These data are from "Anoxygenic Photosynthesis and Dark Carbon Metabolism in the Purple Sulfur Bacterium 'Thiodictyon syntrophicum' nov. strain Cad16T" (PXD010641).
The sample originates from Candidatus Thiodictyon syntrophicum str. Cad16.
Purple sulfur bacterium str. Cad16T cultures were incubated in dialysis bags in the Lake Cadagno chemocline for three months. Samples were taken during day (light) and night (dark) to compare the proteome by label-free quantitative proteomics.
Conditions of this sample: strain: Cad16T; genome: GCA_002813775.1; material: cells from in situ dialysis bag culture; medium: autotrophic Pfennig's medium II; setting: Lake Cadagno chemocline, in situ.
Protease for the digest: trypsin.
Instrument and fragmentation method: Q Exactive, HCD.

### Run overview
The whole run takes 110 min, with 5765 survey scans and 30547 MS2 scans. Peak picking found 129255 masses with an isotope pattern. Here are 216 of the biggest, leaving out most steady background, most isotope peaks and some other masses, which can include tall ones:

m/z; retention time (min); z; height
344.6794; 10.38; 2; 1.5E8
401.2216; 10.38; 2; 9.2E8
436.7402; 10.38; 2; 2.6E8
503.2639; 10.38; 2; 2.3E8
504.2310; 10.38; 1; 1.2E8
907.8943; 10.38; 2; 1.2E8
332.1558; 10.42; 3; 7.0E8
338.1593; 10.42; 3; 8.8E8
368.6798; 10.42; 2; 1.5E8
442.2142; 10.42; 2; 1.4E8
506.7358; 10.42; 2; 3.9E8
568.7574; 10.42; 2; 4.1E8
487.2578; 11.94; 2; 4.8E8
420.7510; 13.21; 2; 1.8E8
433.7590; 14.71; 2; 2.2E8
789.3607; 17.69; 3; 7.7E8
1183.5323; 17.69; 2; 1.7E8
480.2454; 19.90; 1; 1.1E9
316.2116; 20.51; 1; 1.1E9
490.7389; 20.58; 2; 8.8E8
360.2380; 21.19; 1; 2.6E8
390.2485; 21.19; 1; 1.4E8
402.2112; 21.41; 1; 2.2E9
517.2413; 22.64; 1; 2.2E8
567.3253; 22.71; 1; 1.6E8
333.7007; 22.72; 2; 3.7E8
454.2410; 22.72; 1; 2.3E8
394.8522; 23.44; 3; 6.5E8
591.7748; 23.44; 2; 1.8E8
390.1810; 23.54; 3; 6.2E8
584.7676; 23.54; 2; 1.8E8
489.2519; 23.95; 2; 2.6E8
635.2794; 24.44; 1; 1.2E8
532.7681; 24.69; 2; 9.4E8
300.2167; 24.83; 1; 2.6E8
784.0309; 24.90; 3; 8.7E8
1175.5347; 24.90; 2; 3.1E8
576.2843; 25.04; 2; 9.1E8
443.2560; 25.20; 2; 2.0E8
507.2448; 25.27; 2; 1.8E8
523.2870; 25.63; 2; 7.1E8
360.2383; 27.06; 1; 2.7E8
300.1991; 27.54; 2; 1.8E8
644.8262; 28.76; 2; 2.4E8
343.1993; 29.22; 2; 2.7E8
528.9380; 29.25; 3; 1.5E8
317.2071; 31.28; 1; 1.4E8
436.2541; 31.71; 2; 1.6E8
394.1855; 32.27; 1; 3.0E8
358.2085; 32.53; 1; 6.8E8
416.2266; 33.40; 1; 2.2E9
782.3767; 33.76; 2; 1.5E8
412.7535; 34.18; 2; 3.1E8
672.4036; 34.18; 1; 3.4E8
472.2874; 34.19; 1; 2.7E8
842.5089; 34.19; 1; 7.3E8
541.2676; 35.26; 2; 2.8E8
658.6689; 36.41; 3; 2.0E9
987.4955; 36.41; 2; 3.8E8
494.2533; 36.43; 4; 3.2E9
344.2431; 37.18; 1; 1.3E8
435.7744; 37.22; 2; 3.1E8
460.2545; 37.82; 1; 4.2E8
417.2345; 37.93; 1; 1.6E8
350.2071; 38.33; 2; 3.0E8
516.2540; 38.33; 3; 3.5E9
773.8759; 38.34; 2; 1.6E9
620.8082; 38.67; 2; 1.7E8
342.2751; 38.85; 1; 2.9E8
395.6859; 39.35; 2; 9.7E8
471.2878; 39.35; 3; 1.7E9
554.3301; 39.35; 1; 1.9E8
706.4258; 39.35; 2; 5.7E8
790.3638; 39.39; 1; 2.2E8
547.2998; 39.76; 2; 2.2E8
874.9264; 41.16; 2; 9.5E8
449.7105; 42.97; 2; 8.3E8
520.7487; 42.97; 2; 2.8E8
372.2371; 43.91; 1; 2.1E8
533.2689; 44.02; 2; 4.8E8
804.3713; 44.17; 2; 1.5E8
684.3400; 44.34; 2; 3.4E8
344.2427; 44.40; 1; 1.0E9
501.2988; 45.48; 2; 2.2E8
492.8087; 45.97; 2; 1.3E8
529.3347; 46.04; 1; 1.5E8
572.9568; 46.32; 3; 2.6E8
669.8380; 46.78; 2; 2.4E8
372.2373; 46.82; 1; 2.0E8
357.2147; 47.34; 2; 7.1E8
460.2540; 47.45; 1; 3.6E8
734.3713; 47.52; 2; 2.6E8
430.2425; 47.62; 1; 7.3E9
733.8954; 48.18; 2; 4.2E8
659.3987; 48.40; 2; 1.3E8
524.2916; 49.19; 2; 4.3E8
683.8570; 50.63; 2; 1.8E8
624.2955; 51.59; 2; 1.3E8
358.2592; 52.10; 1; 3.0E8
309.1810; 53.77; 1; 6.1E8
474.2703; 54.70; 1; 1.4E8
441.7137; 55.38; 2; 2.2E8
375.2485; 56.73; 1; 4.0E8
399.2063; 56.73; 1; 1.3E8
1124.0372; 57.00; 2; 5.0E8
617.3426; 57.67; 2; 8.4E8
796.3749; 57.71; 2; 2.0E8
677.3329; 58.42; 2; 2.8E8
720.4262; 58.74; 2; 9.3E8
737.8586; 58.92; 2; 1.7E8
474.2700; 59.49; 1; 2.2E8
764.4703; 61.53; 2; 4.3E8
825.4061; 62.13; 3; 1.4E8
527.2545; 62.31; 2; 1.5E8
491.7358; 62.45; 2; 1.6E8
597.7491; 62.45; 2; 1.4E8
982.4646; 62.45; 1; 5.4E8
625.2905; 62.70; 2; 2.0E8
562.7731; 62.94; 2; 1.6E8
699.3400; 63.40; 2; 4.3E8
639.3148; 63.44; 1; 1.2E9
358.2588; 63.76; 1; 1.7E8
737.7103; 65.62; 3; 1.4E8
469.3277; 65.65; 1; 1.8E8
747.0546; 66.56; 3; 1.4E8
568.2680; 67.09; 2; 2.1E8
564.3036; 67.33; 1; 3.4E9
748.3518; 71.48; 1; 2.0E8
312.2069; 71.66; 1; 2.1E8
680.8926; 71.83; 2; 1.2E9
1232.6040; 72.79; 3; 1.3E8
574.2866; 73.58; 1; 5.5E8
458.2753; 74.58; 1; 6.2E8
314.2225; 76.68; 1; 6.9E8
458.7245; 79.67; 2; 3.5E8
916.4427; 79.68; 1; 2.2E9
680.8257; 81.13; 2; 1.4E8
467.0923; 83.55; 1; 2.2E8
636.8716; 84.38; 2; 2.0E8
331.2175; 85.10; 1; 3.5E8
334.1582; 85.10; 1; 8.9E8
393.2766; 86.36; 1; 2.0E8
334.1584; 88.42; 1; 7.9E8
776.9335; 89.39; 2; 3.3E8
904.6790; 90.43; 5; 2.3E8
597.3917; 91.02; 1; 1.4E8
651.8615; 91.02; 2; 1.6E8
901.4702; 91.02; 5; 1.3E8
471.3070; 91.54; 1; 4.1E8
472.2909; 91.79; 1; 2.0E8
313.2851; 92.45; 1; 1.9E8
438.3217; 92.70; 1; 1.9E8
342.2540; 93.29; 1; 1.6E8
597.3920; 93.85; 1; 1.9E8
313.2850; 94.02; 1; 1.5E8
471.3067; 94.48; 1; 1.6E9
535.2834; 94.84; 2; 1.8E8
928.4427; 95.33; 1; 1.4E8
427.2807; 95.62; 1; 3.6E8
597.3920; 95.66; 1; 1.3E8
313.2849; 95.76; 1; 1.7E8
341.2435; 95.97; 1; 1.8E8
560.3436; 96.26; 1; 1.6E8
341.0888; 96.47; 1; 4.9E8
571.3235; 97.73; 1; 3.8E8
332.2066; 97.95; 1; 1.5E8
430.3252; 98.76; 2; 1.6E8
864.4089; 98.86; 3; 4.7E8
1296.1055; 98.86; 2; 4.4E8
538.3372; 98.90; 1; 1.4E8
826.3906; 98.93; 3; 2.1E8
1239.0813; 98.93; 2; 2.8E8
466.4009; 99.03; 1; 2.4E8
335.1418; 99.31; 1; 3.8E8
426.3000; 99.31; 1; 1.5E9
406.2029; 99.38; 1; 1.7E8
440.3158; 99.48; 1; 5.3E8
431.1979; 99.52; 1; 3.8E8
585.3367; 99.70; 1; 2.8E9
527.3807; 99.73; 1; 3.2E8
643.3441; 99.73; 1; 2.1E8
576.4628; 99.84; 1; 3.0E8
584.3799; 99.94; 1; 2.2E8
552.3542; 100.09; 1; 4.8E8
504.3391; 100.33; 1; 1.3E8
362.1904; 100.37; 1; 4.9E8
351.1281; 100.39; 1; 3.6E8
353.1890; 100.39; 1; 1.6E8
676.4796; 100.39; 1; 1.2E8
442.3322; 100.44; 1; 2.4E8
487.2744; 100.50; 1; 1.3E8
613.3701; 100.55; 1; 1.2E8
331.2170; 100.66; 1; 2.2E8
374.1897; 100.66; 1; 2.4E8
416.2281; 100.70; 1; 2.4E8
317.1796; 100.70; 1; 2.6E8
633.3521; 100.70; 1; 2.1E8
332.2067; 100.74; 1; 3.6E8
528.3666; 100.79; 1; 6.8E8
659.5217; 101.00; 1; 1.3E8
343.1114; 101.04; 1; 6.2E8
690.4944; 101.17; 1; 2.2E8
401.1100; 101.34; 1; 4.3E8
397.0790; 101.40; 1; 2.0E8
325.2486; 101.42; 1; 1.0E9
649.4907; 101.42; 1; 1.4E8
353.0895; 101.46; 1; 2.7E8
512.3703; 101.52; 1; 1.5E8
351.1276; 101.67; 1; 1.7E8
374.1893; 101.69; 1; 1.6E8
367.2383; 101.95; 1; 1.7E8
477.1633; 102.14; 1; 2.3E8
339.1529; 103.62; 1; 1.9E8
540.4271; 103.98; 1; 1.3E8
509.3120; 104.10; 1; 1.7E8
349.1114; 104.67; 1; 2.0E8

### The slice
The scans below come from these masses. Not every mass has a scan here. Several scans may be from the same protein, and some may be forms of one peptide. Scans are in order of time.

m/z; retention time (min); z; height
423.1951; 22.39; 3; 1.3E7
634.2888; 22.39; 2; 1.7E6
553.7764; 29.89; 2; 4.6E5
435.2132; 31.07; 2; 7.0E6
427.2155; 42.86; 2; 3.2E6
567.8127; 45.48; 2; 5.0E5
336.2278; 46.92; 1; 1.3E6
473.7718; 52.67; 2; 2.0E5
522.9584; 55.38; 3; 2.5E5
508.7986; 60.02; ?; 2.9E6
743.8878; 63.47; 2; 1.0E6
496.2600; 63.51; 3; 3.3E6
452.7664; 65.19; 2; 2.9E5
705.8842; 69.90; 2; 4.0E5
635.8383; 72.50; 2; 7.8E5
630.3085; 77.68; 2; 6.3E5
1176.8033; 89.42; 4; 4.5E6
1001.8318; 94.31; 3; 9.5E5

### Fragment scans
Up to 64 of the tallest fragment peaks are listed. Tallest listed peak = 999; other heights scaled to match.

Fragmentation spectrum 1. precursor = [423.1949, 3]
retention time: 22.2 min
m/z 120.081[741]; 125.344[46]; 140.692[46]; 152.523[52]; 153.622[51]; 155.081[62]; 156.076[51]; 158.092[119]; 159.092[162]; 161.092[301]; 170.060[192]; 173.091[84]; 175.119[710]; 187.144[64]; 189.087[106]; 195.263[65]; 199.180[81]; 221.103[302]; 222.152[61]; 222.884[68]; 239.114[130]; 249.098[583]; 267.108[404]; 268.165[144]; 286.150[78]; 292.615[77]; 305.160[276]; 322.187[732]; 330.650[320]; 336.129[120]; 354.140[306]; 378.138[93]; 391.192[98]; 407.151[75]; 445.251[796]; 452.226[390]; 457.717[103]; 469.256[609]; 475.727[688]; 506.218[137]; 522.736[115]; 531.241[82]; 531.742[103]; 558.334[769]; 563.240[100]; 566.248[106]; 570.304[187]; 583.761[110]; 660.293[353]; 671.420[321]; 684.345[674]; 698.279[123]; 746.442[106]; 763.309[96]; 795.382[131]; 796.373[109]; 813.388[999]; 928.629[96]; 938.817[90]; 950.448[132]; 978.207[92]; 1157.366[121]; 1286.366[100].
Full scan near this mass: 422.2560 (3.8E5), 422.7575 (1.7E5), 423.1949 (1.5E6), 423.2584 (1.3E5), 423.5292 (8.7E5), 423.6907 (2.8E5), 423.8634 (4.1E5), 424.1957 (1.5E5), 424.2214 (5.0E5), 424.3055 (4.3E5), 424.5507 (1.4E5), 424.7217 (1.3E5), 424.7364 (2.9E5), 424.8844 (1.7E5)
Annotation: {"Imm-F": 120.08, "y1-NH3": 158.09, "a2": 161.09, "y1": 175.12, "b2": 189.09, "internal-EH-CO": 239.11, "internal-EH-H2O": 249.10, "internal-EH": 267.11, "b5++": 292.62, "y2-NH3": 305.16, "y2": 322.19, "internal-SEH-H2O": 336.13, "internal-SEH": 354.14, "y3-NH3": 452.23, "y3": 469.26, "y7++": 475.73, "y8-H2O++": 531.24, "y8-H2O++ iso1": 531.74, "y4": 570.30, "y9++": 583.76, "y5": 684.35, "b6": 698.28, "y6-H2O": 795.38, "y6": 813.39, "y7": 950.45}
Putative IDs:
1. TSEHENTFFR - 0.99
Source protein: Reaction center protein L chain (THSYN_31125, A0A2K8UIJ7, Candidatus Thiodictyon)

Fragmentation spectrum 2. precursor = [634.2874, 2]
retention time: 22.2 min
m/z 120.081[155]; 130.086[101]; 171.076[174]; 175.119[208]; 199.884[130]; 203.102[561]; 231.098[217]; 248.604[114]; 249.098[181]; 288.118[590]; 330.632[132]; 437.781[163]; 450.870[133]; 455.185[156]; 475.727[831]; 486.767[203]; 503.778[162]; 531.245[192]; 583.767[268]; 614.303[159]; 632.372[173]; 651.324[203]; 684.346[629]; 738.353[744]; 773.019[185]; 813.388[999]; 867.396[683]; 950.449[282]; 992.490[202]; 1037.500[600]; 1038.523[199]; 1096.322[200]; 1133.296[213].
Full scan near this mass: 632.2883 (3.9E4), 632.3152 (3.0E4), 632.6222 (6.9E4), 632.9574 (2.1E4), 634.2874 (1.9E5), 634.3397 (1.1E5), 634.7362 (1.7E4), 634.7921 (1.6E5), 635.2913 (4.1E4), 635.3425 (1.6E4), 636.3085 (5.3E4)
The same neutral mass as scan 1, at another charge and at about the same time. Recurring here: that scan's y1, y5, y6, y7, y7++ and y9++.
Annotation: {"Imm-F": 120.08, "b2-H2O": 171.08, "y1": 175.12, "b4": 455.19, "y7++": 475.73, "y8-H2O++": 531.25, "y9++": 583.77, "y5": 684.35, "y6": 813.39, "y7": 950.45}
Putative IDs:
1. TSEHENTFFR - 0.99
Source protein: Reaction center protein L chain (THSYN_31125, A0A2K8UIJ7, Candidatus Thiodictyon)

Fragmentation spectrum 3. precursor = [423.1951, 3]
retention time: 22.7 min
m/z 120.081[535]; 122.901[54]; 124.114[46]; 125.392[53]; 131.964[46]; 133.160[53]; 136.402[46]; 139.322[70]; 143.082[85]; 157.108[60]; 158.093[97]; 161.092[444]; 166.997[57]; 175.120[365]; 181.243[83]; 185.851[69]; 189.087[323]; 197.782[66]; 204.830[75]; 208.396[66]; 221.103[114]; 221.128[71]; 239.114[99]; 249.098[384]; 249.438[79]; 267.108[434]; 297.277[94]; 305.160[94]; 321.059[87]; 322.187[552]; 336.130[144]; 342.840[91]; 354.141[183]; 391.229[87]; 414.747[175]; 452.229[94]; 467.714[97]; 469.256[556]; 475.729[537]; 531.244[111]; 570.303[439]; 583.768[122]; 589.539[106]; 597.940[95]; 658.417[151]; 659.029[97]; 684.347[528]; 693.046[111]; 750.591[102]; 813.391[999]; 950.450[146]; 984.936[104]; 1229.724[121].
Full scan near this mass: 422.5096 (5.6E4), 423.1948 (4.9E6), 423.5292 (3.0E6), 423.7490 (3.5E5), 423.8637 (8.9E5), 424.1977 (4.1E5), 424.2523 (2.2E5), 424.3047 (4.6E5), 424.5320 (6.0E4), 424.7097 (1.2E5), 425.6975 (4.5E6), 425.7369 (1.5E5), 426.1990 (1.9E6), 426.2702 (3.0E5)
The same precursor as scan 1. The peaks in common include scan 1's y2, y3, y4, y5, y6, y7, y7++ and y9++.
Annotation: {"Imm-F": 120.08, "y1-H2O": 157.11, "y1-NH3": 158.09, "a2": 161.09, "y1": 175.12, "b2": 189.09, "internal-EH-CO": 239.11, "internal-EH-H2O": 249.10, "internal-EH": 267.11, "y2-NH3": 305.16, "y2": 322.19, "internal-SEH-H2O": 336.13, "internal-SEH": 354.14, "y3-NH3": 452.23, "y3": 469.26, "y7++": 475.73, "y8-H2O++": 531.24, "y4": 570.30, "y9++": 583.77, "y5": 684.35, "y6": 813.39, "y7": 950.45}
Putative IDs:
1. TSEHENTFFR - 0.99
Source protein: Reaction center protein L chain (THSYN_31125, A0A2K8UIJ7, Candidatus Thiodictyon)

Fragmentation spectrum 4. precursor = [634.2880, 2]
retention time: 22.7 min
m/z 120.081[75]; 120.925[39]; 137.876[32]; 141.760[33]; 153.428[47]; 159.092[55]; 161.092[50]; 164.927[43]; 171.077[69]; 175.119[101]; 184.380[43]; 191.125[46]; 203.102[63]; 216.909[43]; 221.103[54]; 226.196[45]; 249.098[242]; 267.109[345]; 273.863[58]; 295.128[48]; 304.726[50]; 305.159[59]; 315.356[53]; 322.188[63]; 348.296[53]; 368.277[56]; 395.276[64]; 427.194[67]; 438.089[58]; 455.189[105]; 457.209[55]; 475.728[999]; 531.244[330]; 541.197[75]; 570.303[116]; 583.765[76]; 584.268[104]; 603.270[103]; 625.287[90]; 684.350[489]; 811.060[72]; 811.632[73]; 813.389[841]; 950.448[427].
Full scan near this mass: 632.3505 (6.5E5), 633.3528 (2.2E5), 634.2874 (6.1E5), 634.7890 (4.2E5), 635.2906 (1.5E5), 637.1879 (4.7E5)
Same precursor as scan 2. Shared peaks include scan 2's b4, y1, y5, y6, y7, y7++ and y9++.
Annotation: {"Imm-F": 120.08, "a2": 161.09, "b2-H2O": 171.08, "y1": 175.12, "internal-EH-H2O": 249.10, "internal-EH": 267.11, "y2-NH3": 305.16, "y2": 322.19, "a4": 427.19, "b4": 455.19, "y7++": 475.73, "y8-H2O++": 531.24, "y4": 570.30, "y9++": 583.77, "y9++ iso1": 584.27, "precursor-H2O++": 625.29, "y5": 684.35, "y6": 813.39, "y7": 950.45}
Putative IDs:
1. TSEHENTFFR - 0.99
Source protein: Reaction center protein L chain (THSYN_31125, A0A2K8UIJ7, Candidatus Thiodictyon)

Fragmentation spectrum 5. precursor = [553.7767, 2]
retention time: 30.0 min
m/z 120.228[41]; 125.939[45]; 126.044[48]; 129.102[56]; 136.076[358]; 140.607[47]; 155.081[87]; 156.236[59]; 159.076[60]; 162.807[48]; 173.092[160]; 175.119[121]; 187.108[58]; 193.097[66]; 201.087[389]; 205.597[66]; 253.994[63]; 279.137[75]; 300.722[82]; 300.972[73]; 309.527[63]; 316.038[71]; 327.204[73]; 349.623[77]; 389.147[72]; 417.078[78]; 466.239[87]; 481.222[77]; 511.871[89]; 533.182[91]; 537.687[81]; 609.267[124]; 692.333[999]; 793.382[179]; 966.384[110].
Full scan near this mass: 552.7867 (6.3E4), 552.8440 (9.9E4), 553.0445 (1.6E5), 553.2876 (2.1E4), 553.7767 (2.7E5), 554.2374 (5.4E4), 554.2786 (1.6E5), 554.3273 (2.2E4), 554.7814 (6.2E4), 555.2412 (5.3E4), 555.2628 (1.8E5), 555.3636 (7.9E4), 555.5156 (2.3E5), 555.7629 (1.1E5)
Annotation: {"Imm-Y": 136.08, "a2": 173.09, "y1": 175.12, "b2": 201.09, "y3": 466.24, "y5": 692.33, "y6": 793.38}
Putative IDs:
1. AELTPEQYR - 0.99
Source protein: Peptide methionine sulfoxide reductase MsrB (msrB, A0A2K8UFT0, Candidatus Thiodictyon)

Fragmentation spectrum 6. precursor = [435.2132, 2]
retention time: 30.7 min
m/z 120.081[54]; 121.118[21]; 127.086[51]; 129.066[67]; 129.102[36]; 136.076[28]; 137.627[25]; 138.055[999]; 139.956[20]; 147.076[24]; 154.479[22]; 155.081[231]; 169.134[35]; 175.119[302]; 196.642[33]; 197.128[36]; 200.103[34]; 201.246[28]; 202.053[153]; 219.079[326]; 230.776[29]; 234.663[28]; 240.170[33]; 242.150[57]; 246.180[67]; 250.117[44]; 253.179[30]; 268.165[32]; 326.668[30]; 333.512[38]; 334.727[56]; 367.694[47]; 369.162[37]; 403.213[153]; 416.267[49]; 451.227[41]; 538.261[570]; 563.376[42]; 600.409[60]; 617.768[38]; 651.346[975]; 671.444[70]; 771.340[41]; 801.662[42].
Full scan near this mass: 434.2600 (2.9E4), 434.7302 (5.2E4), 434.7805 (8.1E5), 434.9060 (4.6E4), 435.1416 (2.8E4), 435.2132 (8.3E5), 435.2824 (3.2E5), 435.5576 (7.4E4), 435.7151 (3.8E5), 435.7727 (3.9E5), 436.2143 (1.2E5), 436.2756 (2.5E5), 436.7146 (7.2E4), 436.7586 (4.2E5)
Annotation: {"Imm-F": 120.08, "b2-CH4SO": 155.08, "y1": 175.12, "b2": 219.08, "b3-CH4SO": 268.17, "precursor-CH4SO++": 403.21, "y3": 451.23, "y4": 538.26, "y5": 651.35}
Putative IDs:
1. AM(+15.99)LSFER - 0.98
Source protein: Reaction center protein L chain (THSYN_31125, A0A2K8UIJ7, Candidatus Thiodictyon)

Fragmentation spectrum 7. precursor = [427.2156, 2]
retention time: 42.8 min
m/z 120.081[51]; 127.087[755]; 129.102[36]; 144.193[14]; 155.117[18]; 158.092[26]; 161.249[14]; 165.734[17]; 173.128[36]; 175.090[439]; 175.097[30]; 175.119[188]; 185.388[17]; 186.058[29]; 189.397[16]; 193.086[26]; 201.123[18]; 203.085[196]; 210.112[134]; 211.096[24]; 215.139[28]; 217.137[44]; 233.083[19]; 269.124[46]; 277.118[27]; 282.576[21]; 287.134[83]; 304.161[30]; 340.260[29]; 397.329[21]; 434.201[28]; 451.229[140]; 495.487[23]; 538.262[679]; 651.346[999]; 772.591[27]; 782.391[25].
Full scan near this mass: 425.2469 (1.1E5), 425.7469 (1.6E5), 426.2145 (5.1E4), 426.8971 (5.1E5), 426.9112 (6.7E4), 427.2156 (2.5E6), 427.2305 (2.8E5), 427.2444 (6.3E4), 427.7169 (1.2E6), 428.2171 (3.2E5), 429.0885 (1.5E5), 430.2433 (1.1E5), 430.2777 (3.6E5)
Compared with scan 6, the neutral mass is about 16.00 Da lighter. Shared peaks include scan 6's y1, y3, y4 and y5. Moved by the same mass: that scan's b2 to 203.09.
Annotation: {"Imm-F": 120.08, "y1-NH3": 158.09, "internal-LS-CO": 173.13, "a2": 175.09, "y1": 175.12, "internal-LS": 201.12, "b2": 203.09, "internal-FE": 277.12, "y2-NH3": 287.13, "y2": 304.16, "y3-NH3": 434.20, "y3": 451.23, "y4": 538.26, "y5": 651.35, "y6": 782.39}
Putative IDs:
1. AMLSFER - 0.99
Source protein: Reaction center protein L chain (THSYN_31125, A0A2K8UIJ7, Candidatus Thiodictyon)

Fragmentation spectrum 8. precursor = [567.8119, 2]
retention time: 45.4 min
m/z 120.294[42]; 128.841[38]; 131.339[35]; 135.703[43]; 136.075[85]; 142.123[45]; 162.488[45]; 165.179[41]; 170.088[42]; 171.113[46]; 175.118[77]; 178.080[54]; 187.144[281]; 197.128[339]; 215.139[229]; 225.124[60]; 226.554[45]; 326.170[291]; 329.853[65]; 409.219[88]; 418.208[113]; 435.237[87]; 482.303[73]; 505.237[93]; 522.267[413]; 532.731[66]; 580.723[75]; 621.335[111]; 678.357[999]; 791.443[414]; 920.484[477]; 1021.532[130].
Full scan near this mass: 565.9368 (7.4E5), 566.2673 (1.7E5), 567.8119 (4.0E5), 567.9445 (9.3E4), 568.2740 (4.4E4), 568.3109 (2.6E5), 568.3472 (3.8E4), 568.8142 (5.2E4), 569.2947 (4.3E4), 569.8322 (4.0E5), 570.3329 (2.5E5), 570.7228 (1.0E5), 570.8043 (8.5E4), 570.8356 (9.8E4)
Annotation: {"Imm-Y": 136.08, "internal-LG": 171.11, "y1": 175.12, "a2": 187.14, "b2-H2O": 197.13, "b2": 215.14, "b3-H2O": 326.17, "y3-NH3": 418.21, "y3": 435.24, "y4-NH3": 505.24, "y4": 522.27, "y5": 621.34, "y6": 678.36, "y7": 791.44, "y8": 920.48, "y9": 1021.53}
Putative IDs:
1. ITELGVSPYR - 0.99
Source protein: 2-octaprenyl-3-methyl-6-methoxy-1,4-benzoquinol hydroxylase (THSYN_02260, A0A2K8U2T5, Candidatus Thiodictyon)

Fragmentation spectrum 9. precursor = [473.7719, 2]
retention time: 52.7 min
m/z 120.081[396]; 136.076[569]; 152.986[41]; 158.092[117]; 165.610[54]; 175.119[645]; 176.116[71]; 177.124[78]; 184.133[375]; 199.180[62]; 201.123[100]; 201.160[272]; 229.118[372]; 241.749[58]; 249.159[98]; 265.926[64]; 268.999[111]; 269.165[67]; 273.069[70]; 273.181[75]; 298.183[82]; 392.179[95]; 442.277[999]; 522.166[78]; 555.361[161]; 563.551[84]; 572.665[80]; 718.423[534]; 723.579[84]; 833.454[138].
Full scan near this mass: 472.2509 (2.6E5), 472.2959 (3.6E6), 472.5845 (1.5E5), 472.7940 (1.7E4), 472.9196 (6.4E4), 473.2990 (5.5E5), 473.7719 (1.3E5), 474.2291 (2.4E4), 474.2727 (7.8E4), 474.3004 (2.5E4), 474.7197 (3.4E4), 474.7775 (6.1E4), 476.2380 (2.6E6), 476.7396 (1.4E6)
Annotation: {"Imm-Y": 136.08, "y1-NH3": 158.09, "y1": 175.12, "a2": 201.12, "b2": 229.12, "b3": 392.18, "y4": 442.28, "y5": 555.36, "y6": 718.42, "y7": 833.45}
Putative IDs:
1. LDYLPVAR - 0.99
Source protein: Chorismatase FkbO/Hyg5-like N-terminal domain-containing protein (THSYN_02965, A0A2K8U3B6, Candidatus Thiodictyon)

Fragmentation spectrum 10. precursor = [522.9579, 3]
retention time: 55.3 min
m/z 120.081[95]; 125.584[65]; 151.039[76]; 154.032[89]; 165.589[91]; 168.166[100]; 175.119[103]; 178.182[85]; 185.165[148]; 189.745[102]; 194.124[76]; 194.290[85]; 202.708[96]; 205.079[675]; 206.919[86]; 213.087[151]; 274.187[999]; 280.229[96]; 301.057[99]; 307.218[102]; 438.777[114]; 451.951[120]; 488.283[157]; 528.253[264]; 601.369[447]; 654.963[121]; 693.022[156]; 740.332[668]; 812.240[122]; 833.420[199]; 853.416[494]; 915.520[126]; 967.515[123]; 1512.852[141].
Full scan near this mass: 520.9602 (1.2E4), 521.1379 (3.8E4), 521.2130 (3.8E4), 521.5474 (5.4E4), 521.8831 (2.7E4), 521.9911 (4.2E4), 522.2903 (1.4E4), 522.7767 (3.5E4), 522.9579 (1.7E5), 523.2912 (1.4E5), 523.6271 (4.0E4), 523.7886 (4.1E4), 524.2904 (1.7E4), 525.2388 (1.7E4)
Annotation: {"y1": 175.12, "internal-PD": 213.09, "y2": 274.19, "y4": 488.28, "b4": 528.25, "y5": 601.37, "b6": 740.33, "b7": 853.42}
Putative IDs:
1. RQENPDLLIVDVR - 0.99
Source protein: Sulfurtransferase (THSYN_24205, A0A2K8UF68, Candidatus Thiodictyon)

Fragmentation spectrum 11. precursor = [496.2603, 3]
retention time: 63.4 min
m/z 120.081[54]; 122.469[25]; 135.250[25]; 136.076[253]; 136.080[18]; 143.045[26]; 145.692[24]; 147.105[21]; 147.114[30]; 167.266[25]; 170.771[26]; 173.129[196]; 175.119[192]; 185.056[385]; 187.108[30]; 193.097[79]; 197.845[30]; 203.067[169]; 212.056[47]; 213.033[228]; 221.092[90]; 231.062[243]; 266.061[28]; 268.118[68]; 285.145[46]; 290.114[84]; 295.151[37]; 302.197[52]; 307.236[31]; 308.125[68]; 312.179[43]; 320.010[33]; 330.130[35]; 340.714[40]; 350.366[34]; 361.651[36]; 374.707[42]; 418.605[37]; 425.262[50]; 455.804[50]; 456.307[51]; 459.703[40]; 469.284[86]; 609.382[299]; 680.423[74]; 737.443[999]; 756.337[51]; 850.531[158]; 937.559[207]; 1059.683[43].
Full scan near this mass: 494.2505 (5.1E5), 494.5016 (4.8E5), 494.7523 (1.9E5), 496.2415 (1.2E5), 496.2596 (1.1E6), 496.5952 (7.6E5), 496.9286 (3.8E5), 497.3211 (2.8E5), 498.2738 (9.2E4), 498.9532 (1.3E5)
Annotation: {"Imm-Y": 136.08, "y1": 175.12, "internal-GY-CO": 193.10, "a2": 203.07, "internal-GY": 221.09, "b2": 231.06, "internal-GYS-H2O": 290.11, "y2-NH3": 295.15, "internal-GYS": 308.13, "y2": 312.18, "b3": 330.13, "y6++": 340.71, "y3": 425.26, "y9++": 469.28, "y5": 609.38, "y6": 680.42, "y7": 737.44, "y8": 850.53, "y9": 937.56}
Putative IDs:
1. DDVGYSIGALAIHR - 0.99
Source protein: Reaction center protein L chain (THSYN_31125, A0A2K8UIJ7, Candidatus Thiodictyon)

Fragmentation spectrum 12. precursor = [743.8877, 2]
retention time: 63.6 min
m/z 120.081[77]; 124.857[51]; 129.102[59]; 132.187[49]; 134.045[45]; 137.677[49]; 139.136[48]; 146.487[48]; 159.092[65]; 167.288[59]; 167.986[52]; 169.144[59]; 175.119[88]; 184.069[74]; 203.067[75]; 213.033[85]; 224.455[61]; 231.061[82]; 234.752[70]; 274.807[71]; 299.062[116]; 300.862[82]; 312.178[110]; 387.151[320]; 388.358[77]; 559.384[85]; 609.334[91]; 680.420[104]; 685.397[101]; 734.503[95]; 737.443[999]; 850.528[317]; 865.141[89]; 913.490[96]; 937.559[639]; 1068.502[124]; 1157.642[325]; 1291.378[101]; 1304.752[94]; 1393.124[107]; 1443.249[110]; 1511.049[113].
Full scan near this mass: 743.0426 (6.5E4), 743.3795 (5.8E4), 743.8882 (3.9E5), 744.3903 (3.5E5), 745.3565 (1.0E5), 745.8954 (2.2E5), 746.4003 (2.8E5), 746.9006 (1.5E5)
The same neutral mass as scan 11, in a different charge state and at about the same time. Shared peaks include scan 11's b2, y1, y2, y6, y7, y8 and y9.
Annotation: {"y1": 175.12, "a2": 203.07, "b2": 231.06, "y2": 312.18, "b4": 387.15, "y6": 680.42, "y7": 737.44, "y8": 850.53, "y9": 937.56, "y11": 1157.64}
Putative IDs:
1. DDVGYSIGALAIHR - 0.99
Source protein: Reaction center protein L chain (THSYN_31125, A0A2K8UIJ7, Candidatus Thiodictyon)

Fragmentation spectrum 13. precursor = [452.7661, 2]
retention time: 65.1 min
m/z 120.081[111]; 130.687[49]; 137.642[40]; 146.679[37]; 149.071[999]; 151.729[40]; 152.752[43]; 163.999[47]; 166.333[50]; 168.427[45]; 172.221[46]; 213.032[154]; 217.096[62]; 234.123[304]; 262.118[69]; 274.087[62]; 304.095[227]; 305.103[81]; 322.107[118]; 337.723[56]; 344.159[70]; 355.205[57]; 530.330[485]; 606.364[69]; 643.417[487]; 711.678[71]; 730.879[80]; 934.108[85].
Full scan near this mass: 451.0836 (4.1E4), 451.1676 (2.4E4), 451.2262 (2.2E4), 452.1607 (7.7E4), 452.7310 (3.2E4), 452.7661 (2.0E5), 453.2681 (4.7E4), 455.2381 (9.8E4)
Annotation: {"Imm-F": 120.08, "a2": 234.12, "b2": 262.12, "y4": 530.33, "y5": 643.42}
Putative IDs:
1. NFIELIR - 0.85
Source protein: Sulfurtransferase (THSYN_24205, A0A2K8UF68, Candidatus Thiodictyon)

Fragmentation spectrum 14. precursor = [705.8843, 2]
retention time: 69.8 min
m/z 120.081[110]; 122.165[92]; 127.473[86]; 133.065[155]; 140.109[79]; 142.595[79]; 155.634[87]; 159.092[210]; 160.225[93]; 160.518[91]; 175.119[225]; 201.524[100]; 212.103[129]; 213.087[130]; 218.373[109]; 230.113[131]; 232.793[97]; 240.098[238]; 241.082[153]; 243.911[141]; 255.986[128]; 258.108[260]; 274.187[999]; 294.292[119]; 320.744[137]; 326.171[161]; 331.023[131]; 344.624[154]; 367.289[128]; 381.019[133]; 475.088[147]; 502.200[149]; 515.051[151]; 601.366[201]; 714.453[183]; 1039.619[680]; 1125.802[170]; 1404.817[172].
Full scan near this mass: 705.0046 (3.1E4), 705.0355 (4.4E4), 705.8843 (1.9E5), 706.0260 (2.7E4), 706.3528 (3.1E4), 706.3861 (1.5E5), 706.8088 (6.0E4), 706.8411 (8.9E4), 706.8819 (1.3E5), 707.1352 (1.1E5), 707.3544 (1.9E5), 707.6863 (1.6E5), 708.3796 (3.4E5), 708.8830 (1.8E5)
Compared with scan 10, this peptide measures about 156.10 Da lighter. Shared peaks include scan 10's y1, y2 and y5.
Annotation: {"y1": 175.12, "internal-NP": 212.10, "internal-PD": 213.09, "a2": 230.11, "b2-H2O": 240.10, "b2-NH3": 241.08, "b2": 258.11, "y2": 274.19, "internal-PDL": 326.17, "y5": 601.37, "y6": 714.45, "y9": 1039.62}
Putative IDs:
1. QENPDLLIVDVR - 0.99
Source protein: Sulfurtransferase (THSYN_24205, A0A2K8UF68, Candidatus Thiodictyon)

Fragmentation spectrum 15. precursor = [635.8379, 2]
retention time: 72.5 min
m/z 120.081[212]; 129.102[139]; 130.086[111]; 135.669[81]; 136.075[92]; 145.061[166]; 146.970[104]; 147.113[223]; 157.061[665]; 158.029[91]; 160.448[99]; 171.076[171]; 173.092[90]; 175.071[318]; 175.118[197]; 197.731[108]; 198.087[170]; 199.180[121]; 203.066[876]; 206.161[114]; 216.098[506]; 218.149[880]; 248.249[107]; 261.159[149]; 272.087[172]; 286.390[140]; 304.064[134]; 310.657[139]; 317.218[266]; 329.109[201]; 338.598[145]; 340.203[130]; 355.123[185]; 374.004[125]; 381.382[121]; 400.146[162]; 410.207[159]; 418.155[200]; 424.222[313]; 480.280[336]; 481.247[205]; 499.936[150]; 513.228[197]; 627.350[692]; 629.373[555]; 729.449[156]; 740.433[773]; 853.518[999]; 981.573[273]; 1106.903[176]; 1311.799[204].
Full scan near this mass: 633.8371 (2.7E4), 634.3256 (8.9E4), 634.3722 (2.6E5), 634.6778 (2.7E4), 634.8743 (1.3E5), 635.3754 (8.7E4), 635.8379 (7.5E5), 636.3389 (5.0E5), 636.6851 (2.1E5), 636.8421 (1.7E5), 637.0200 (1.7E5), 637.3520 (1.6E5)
Annotation: {"Imm-F": 120.08, "y1-H2O": 129.10, "y1-NH3": 130.09, "Imm-Y": 136.08, "internal-SG": 145.06, "y1": 147.11, "a2": 175.07, "internal-SGA-H2O": 198.09, "b2": 203.07, "internal-SGA": 216.10, "y2": 218.15, "internal-LF": 261.16, "b3-H2O": 272.09, "y3": 317.22, "b4-H2O": 329.11, "b5-H2O": 400.15, "internal-FYV": 410.21, "b5": 418.16, "internal-LFY": 424.22, "y4": 480.28, "internal-FYVA": 481.25, "b6-H2O": 513.23, "y5": 627.35, "y6": 740.43, "y7": 853.52, "y9": 981.57}
Putative IDs:
1. SDSGALLFYVAK - 0.99
Source protein: Putative nitrogen fixation protein NifT (THSYN_08870, A0A2K8U7L0, Candidatus Thiodictyon)

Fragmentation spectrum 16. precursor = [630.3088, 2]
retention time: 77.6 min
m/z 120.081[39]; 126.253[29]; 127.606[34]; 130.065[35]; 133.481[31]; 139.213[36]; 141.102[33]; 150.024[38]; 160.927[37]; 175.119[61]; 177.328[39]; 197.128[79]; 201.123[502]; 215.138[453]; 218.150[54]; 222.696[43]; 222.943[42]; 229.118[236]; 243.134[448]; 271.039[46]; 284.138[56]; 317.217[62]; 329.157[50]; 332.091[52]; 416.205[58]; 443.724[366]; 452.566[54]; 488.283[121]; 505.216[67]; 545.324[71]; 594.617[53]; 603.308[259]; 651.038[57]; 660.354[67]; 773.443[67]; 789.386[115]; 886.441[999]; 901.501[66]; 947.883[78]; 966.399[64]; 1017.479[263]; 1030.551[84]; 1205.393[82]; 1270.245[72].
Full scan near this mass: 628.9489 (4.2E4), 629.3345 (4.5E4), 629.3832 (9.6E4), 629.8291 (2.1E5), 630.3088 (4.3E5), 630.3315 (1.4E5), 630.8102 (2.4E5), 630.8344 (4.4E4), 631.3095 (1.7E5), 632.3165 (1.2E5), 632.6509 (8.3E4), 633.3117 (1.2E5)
Annotation: {"y1": 175.12, "a2": 215.14, "b2": 243.13, "internal-PW": 284.14, "y7++": 443.72, "y4": 488.28, "y5": 603.31, "y6": 789.39, "y7": 886.44, "y8": 1017.48}
Putative IDs:
1. EIMPWDLAER - 0.99
Source protein: Sulfurtransferase (THSYN_24205, A0A2K8UF68, Candidatus Thiodictyon)
Probable co-eluting peptide: DLEGAIDEVVAK (2+, m/z 629.83): y2 218.15, b2 229.12, y3 317.22, y6 660.35, y7 773.44, y9 901.50

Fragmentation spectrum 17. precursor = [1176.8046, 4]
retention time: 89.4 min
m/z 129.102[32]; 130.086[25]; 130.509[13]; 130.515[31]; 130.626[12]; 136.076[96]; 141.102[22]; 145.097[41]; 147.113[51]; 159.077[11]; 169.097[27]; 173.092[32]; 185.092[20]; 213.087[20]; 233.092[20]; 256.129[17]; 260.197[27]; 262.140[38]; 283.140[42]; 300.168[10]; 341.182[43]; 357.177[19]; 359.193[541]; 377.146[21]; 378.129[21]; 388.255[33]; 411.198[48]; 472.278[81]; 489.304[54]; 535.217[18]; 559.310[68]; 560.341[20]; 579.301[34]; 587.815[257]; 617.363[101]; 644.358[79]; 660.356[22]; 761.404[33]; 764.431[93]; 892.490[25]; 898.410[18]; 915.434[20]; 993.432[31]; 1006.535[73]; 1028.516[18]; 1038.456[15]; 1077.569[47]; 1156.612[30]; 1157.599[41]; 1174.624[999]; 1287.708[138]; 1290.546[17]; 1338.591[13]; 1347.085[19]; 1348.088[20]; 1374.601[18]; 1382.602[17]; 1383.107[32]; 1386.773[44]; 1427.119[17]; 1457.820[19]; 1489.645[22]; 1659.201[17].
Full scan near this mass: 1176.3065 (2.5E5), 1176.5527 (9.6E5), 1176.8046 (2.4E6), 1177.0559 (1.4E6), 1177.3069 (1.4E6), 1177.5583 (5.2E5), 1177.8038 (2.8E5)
Annotation: none
Putative IDs: not identified

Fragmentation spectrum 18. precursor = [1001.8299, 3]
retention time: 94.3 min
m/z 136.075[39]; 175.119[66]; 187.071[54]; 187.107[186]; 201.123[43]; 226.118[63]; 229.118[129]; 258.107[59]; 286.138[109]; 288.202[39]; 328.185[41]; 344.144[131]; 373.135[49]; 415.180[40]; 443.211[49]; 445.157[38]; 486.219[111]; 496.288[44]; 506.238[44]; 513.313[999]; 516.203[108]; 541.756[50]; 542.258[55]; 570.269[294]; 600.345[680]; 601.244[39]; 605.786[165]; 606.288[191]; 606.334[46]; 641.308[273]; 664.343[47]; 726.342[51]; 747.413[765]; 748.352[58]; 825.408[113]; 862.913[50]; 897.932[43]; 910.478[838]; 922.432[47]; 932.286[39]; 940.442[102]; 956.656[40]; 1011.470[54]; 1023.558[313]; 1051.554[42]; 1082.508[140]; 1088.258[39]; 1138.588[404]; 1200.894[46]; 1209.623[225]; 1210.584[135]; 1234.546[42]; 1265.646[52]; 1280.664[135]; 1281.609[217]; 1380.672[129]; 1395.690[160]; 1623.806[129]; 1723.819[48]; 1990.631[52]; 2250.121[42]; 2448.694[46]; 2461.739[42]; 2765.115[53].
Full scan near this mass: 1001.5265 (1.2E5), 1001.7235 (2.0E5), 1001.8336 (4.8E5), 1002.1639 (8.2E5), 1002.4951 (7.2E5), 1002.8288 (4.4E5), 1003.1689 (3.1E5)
Annotation: {"Imm-Y": 136.08, "y1": 175.12, "internal-DA": 187.07, "internal-DL-CO": 201.12, "internal-PQ": 226.12, "internal-DL": 229.12, "internal-DAA": 258.11, "internal-VDA": 286.14, "y2": 288.20, "internal-LVD": 328.19, "internal-DLD": 344.14, "internal-DAAD": 373.14, "internal-DLDA": 415.18, "internal-VDLD": 443.21, "y4-NH3": 496.29, "b9++": 506.24, "y4": 513.31, "b4": 516.20, "b10++": 541.76, "b10++ iso1": 542.26, "b11++": 570.27, "y5": 600.35, "b12++": 605.79, "b12++ iso1": 606.29, "b13++": 641.31, "b6": 726.34, "y6": 747.41, "b15++": 748.35, "b7": 825.41, "b18++": 897.93, "y7": 910.48, "b8-H2O": 922.43, "b8": 940.44, "b9": 1011.47, "y8": 1023.56, "b10": 1082.51, "y9": 1138.59, "y10": 1209.62, "y11": 1280.66, "b13": 1281.61, "b14": 1380.67, "y12": 1395.69, "y14": 1623.81, "b17": 1723.82}
Putative IDs:
1. DDERPLVDAAGAAVDLDAADLYFSPQLR - 0.99
Source protein: Sulfurtransferase (THSYN_24205, A0A2K8UF68, Candidatus Thiodictyon)

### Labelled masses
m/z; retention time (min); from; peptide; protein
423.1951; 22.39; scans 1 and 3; TSEHENTFFR; Reaction center protein L chain (A0A2K8UIJ7)
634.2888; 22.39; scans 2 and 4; TSEHENTFFR; Reaction center protein L chain (A0A2K8UIJ7)
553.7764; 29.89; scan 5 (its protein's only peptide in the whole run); AELTPEQYR; msrB (rests on one peptide)
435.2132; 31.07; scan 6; AM(+15.99)LSFER; Reaction center protein L chain (A0A2K8UIJ7)
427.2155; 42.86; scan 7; AMLSFER; Reaction center protein L chain (A0A2K8UIJ7)
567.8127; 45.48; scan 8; ITELGVSPYR; 2-octaprenyl-3-methyl-6-methoxy-1,4-benzoquinol hydroxylase (A0A2K8U2T5)
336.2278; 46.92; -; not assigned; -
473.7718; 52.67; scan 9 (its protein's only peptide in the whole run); LDYLPVAR; Chorismatase FkbO/Hyg5-like N-terminal domain-containing protein (A0A2K8U3B6) (rests on one peptide)
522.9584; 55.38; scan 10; RQENPDLLIVDVR; Sulfurtransferase (A0A2K8UF68)
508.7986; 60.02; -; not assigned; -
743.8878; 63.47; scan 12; DDVGYSIGALAIHR; Reaction center protein L chain (A0A2K8UIJ7)
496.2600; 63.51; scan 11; DDVGYSIGALAIHR; Reaction center protein L chain (A0A2K8UIJ7)
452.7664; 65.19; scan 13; NFIELIR; Sulfurtransferase (A0A2K8UF68)
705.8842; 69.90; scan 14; QENPDLLIVDVR; Sulfurtransferase (A0A2K8UF68)
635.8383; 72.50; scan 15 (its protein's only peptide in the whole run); SDSGALLFYVAK; Putative nitrogen fixation protein NifT (A0A2K8U7L0) (rests on one peptide)
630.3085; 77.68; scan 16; EIMPWDLAER; Sulfurtransferase (A0A2K8UF68)
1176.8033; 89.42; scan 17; not assigned; -
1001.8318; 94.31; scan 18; DDERPLVDAAGAAVDLDAADLYFSPQLR; Sulfurtransferase (A0A2K8UF68)

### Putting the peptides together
- Scans 1, 2, 3, 4, 6, 7, 11 and 12: 3 peptides of Reaction center protein L chain (THSYN_31125, A0A2K8UIJ7, Candidatus Thiodictyon). These scans cover residues 2-8 and 209-232 of its 274 residues.
- Scans 10, 13, 14, 16 and 18: 5 peptides of Sulfurtransferase (THSYN_24205, A0A2K8UF68, Candidatus Thiodictyon). These scans cover residues 3-9, 17-39 and 120-147 of its 160 residues.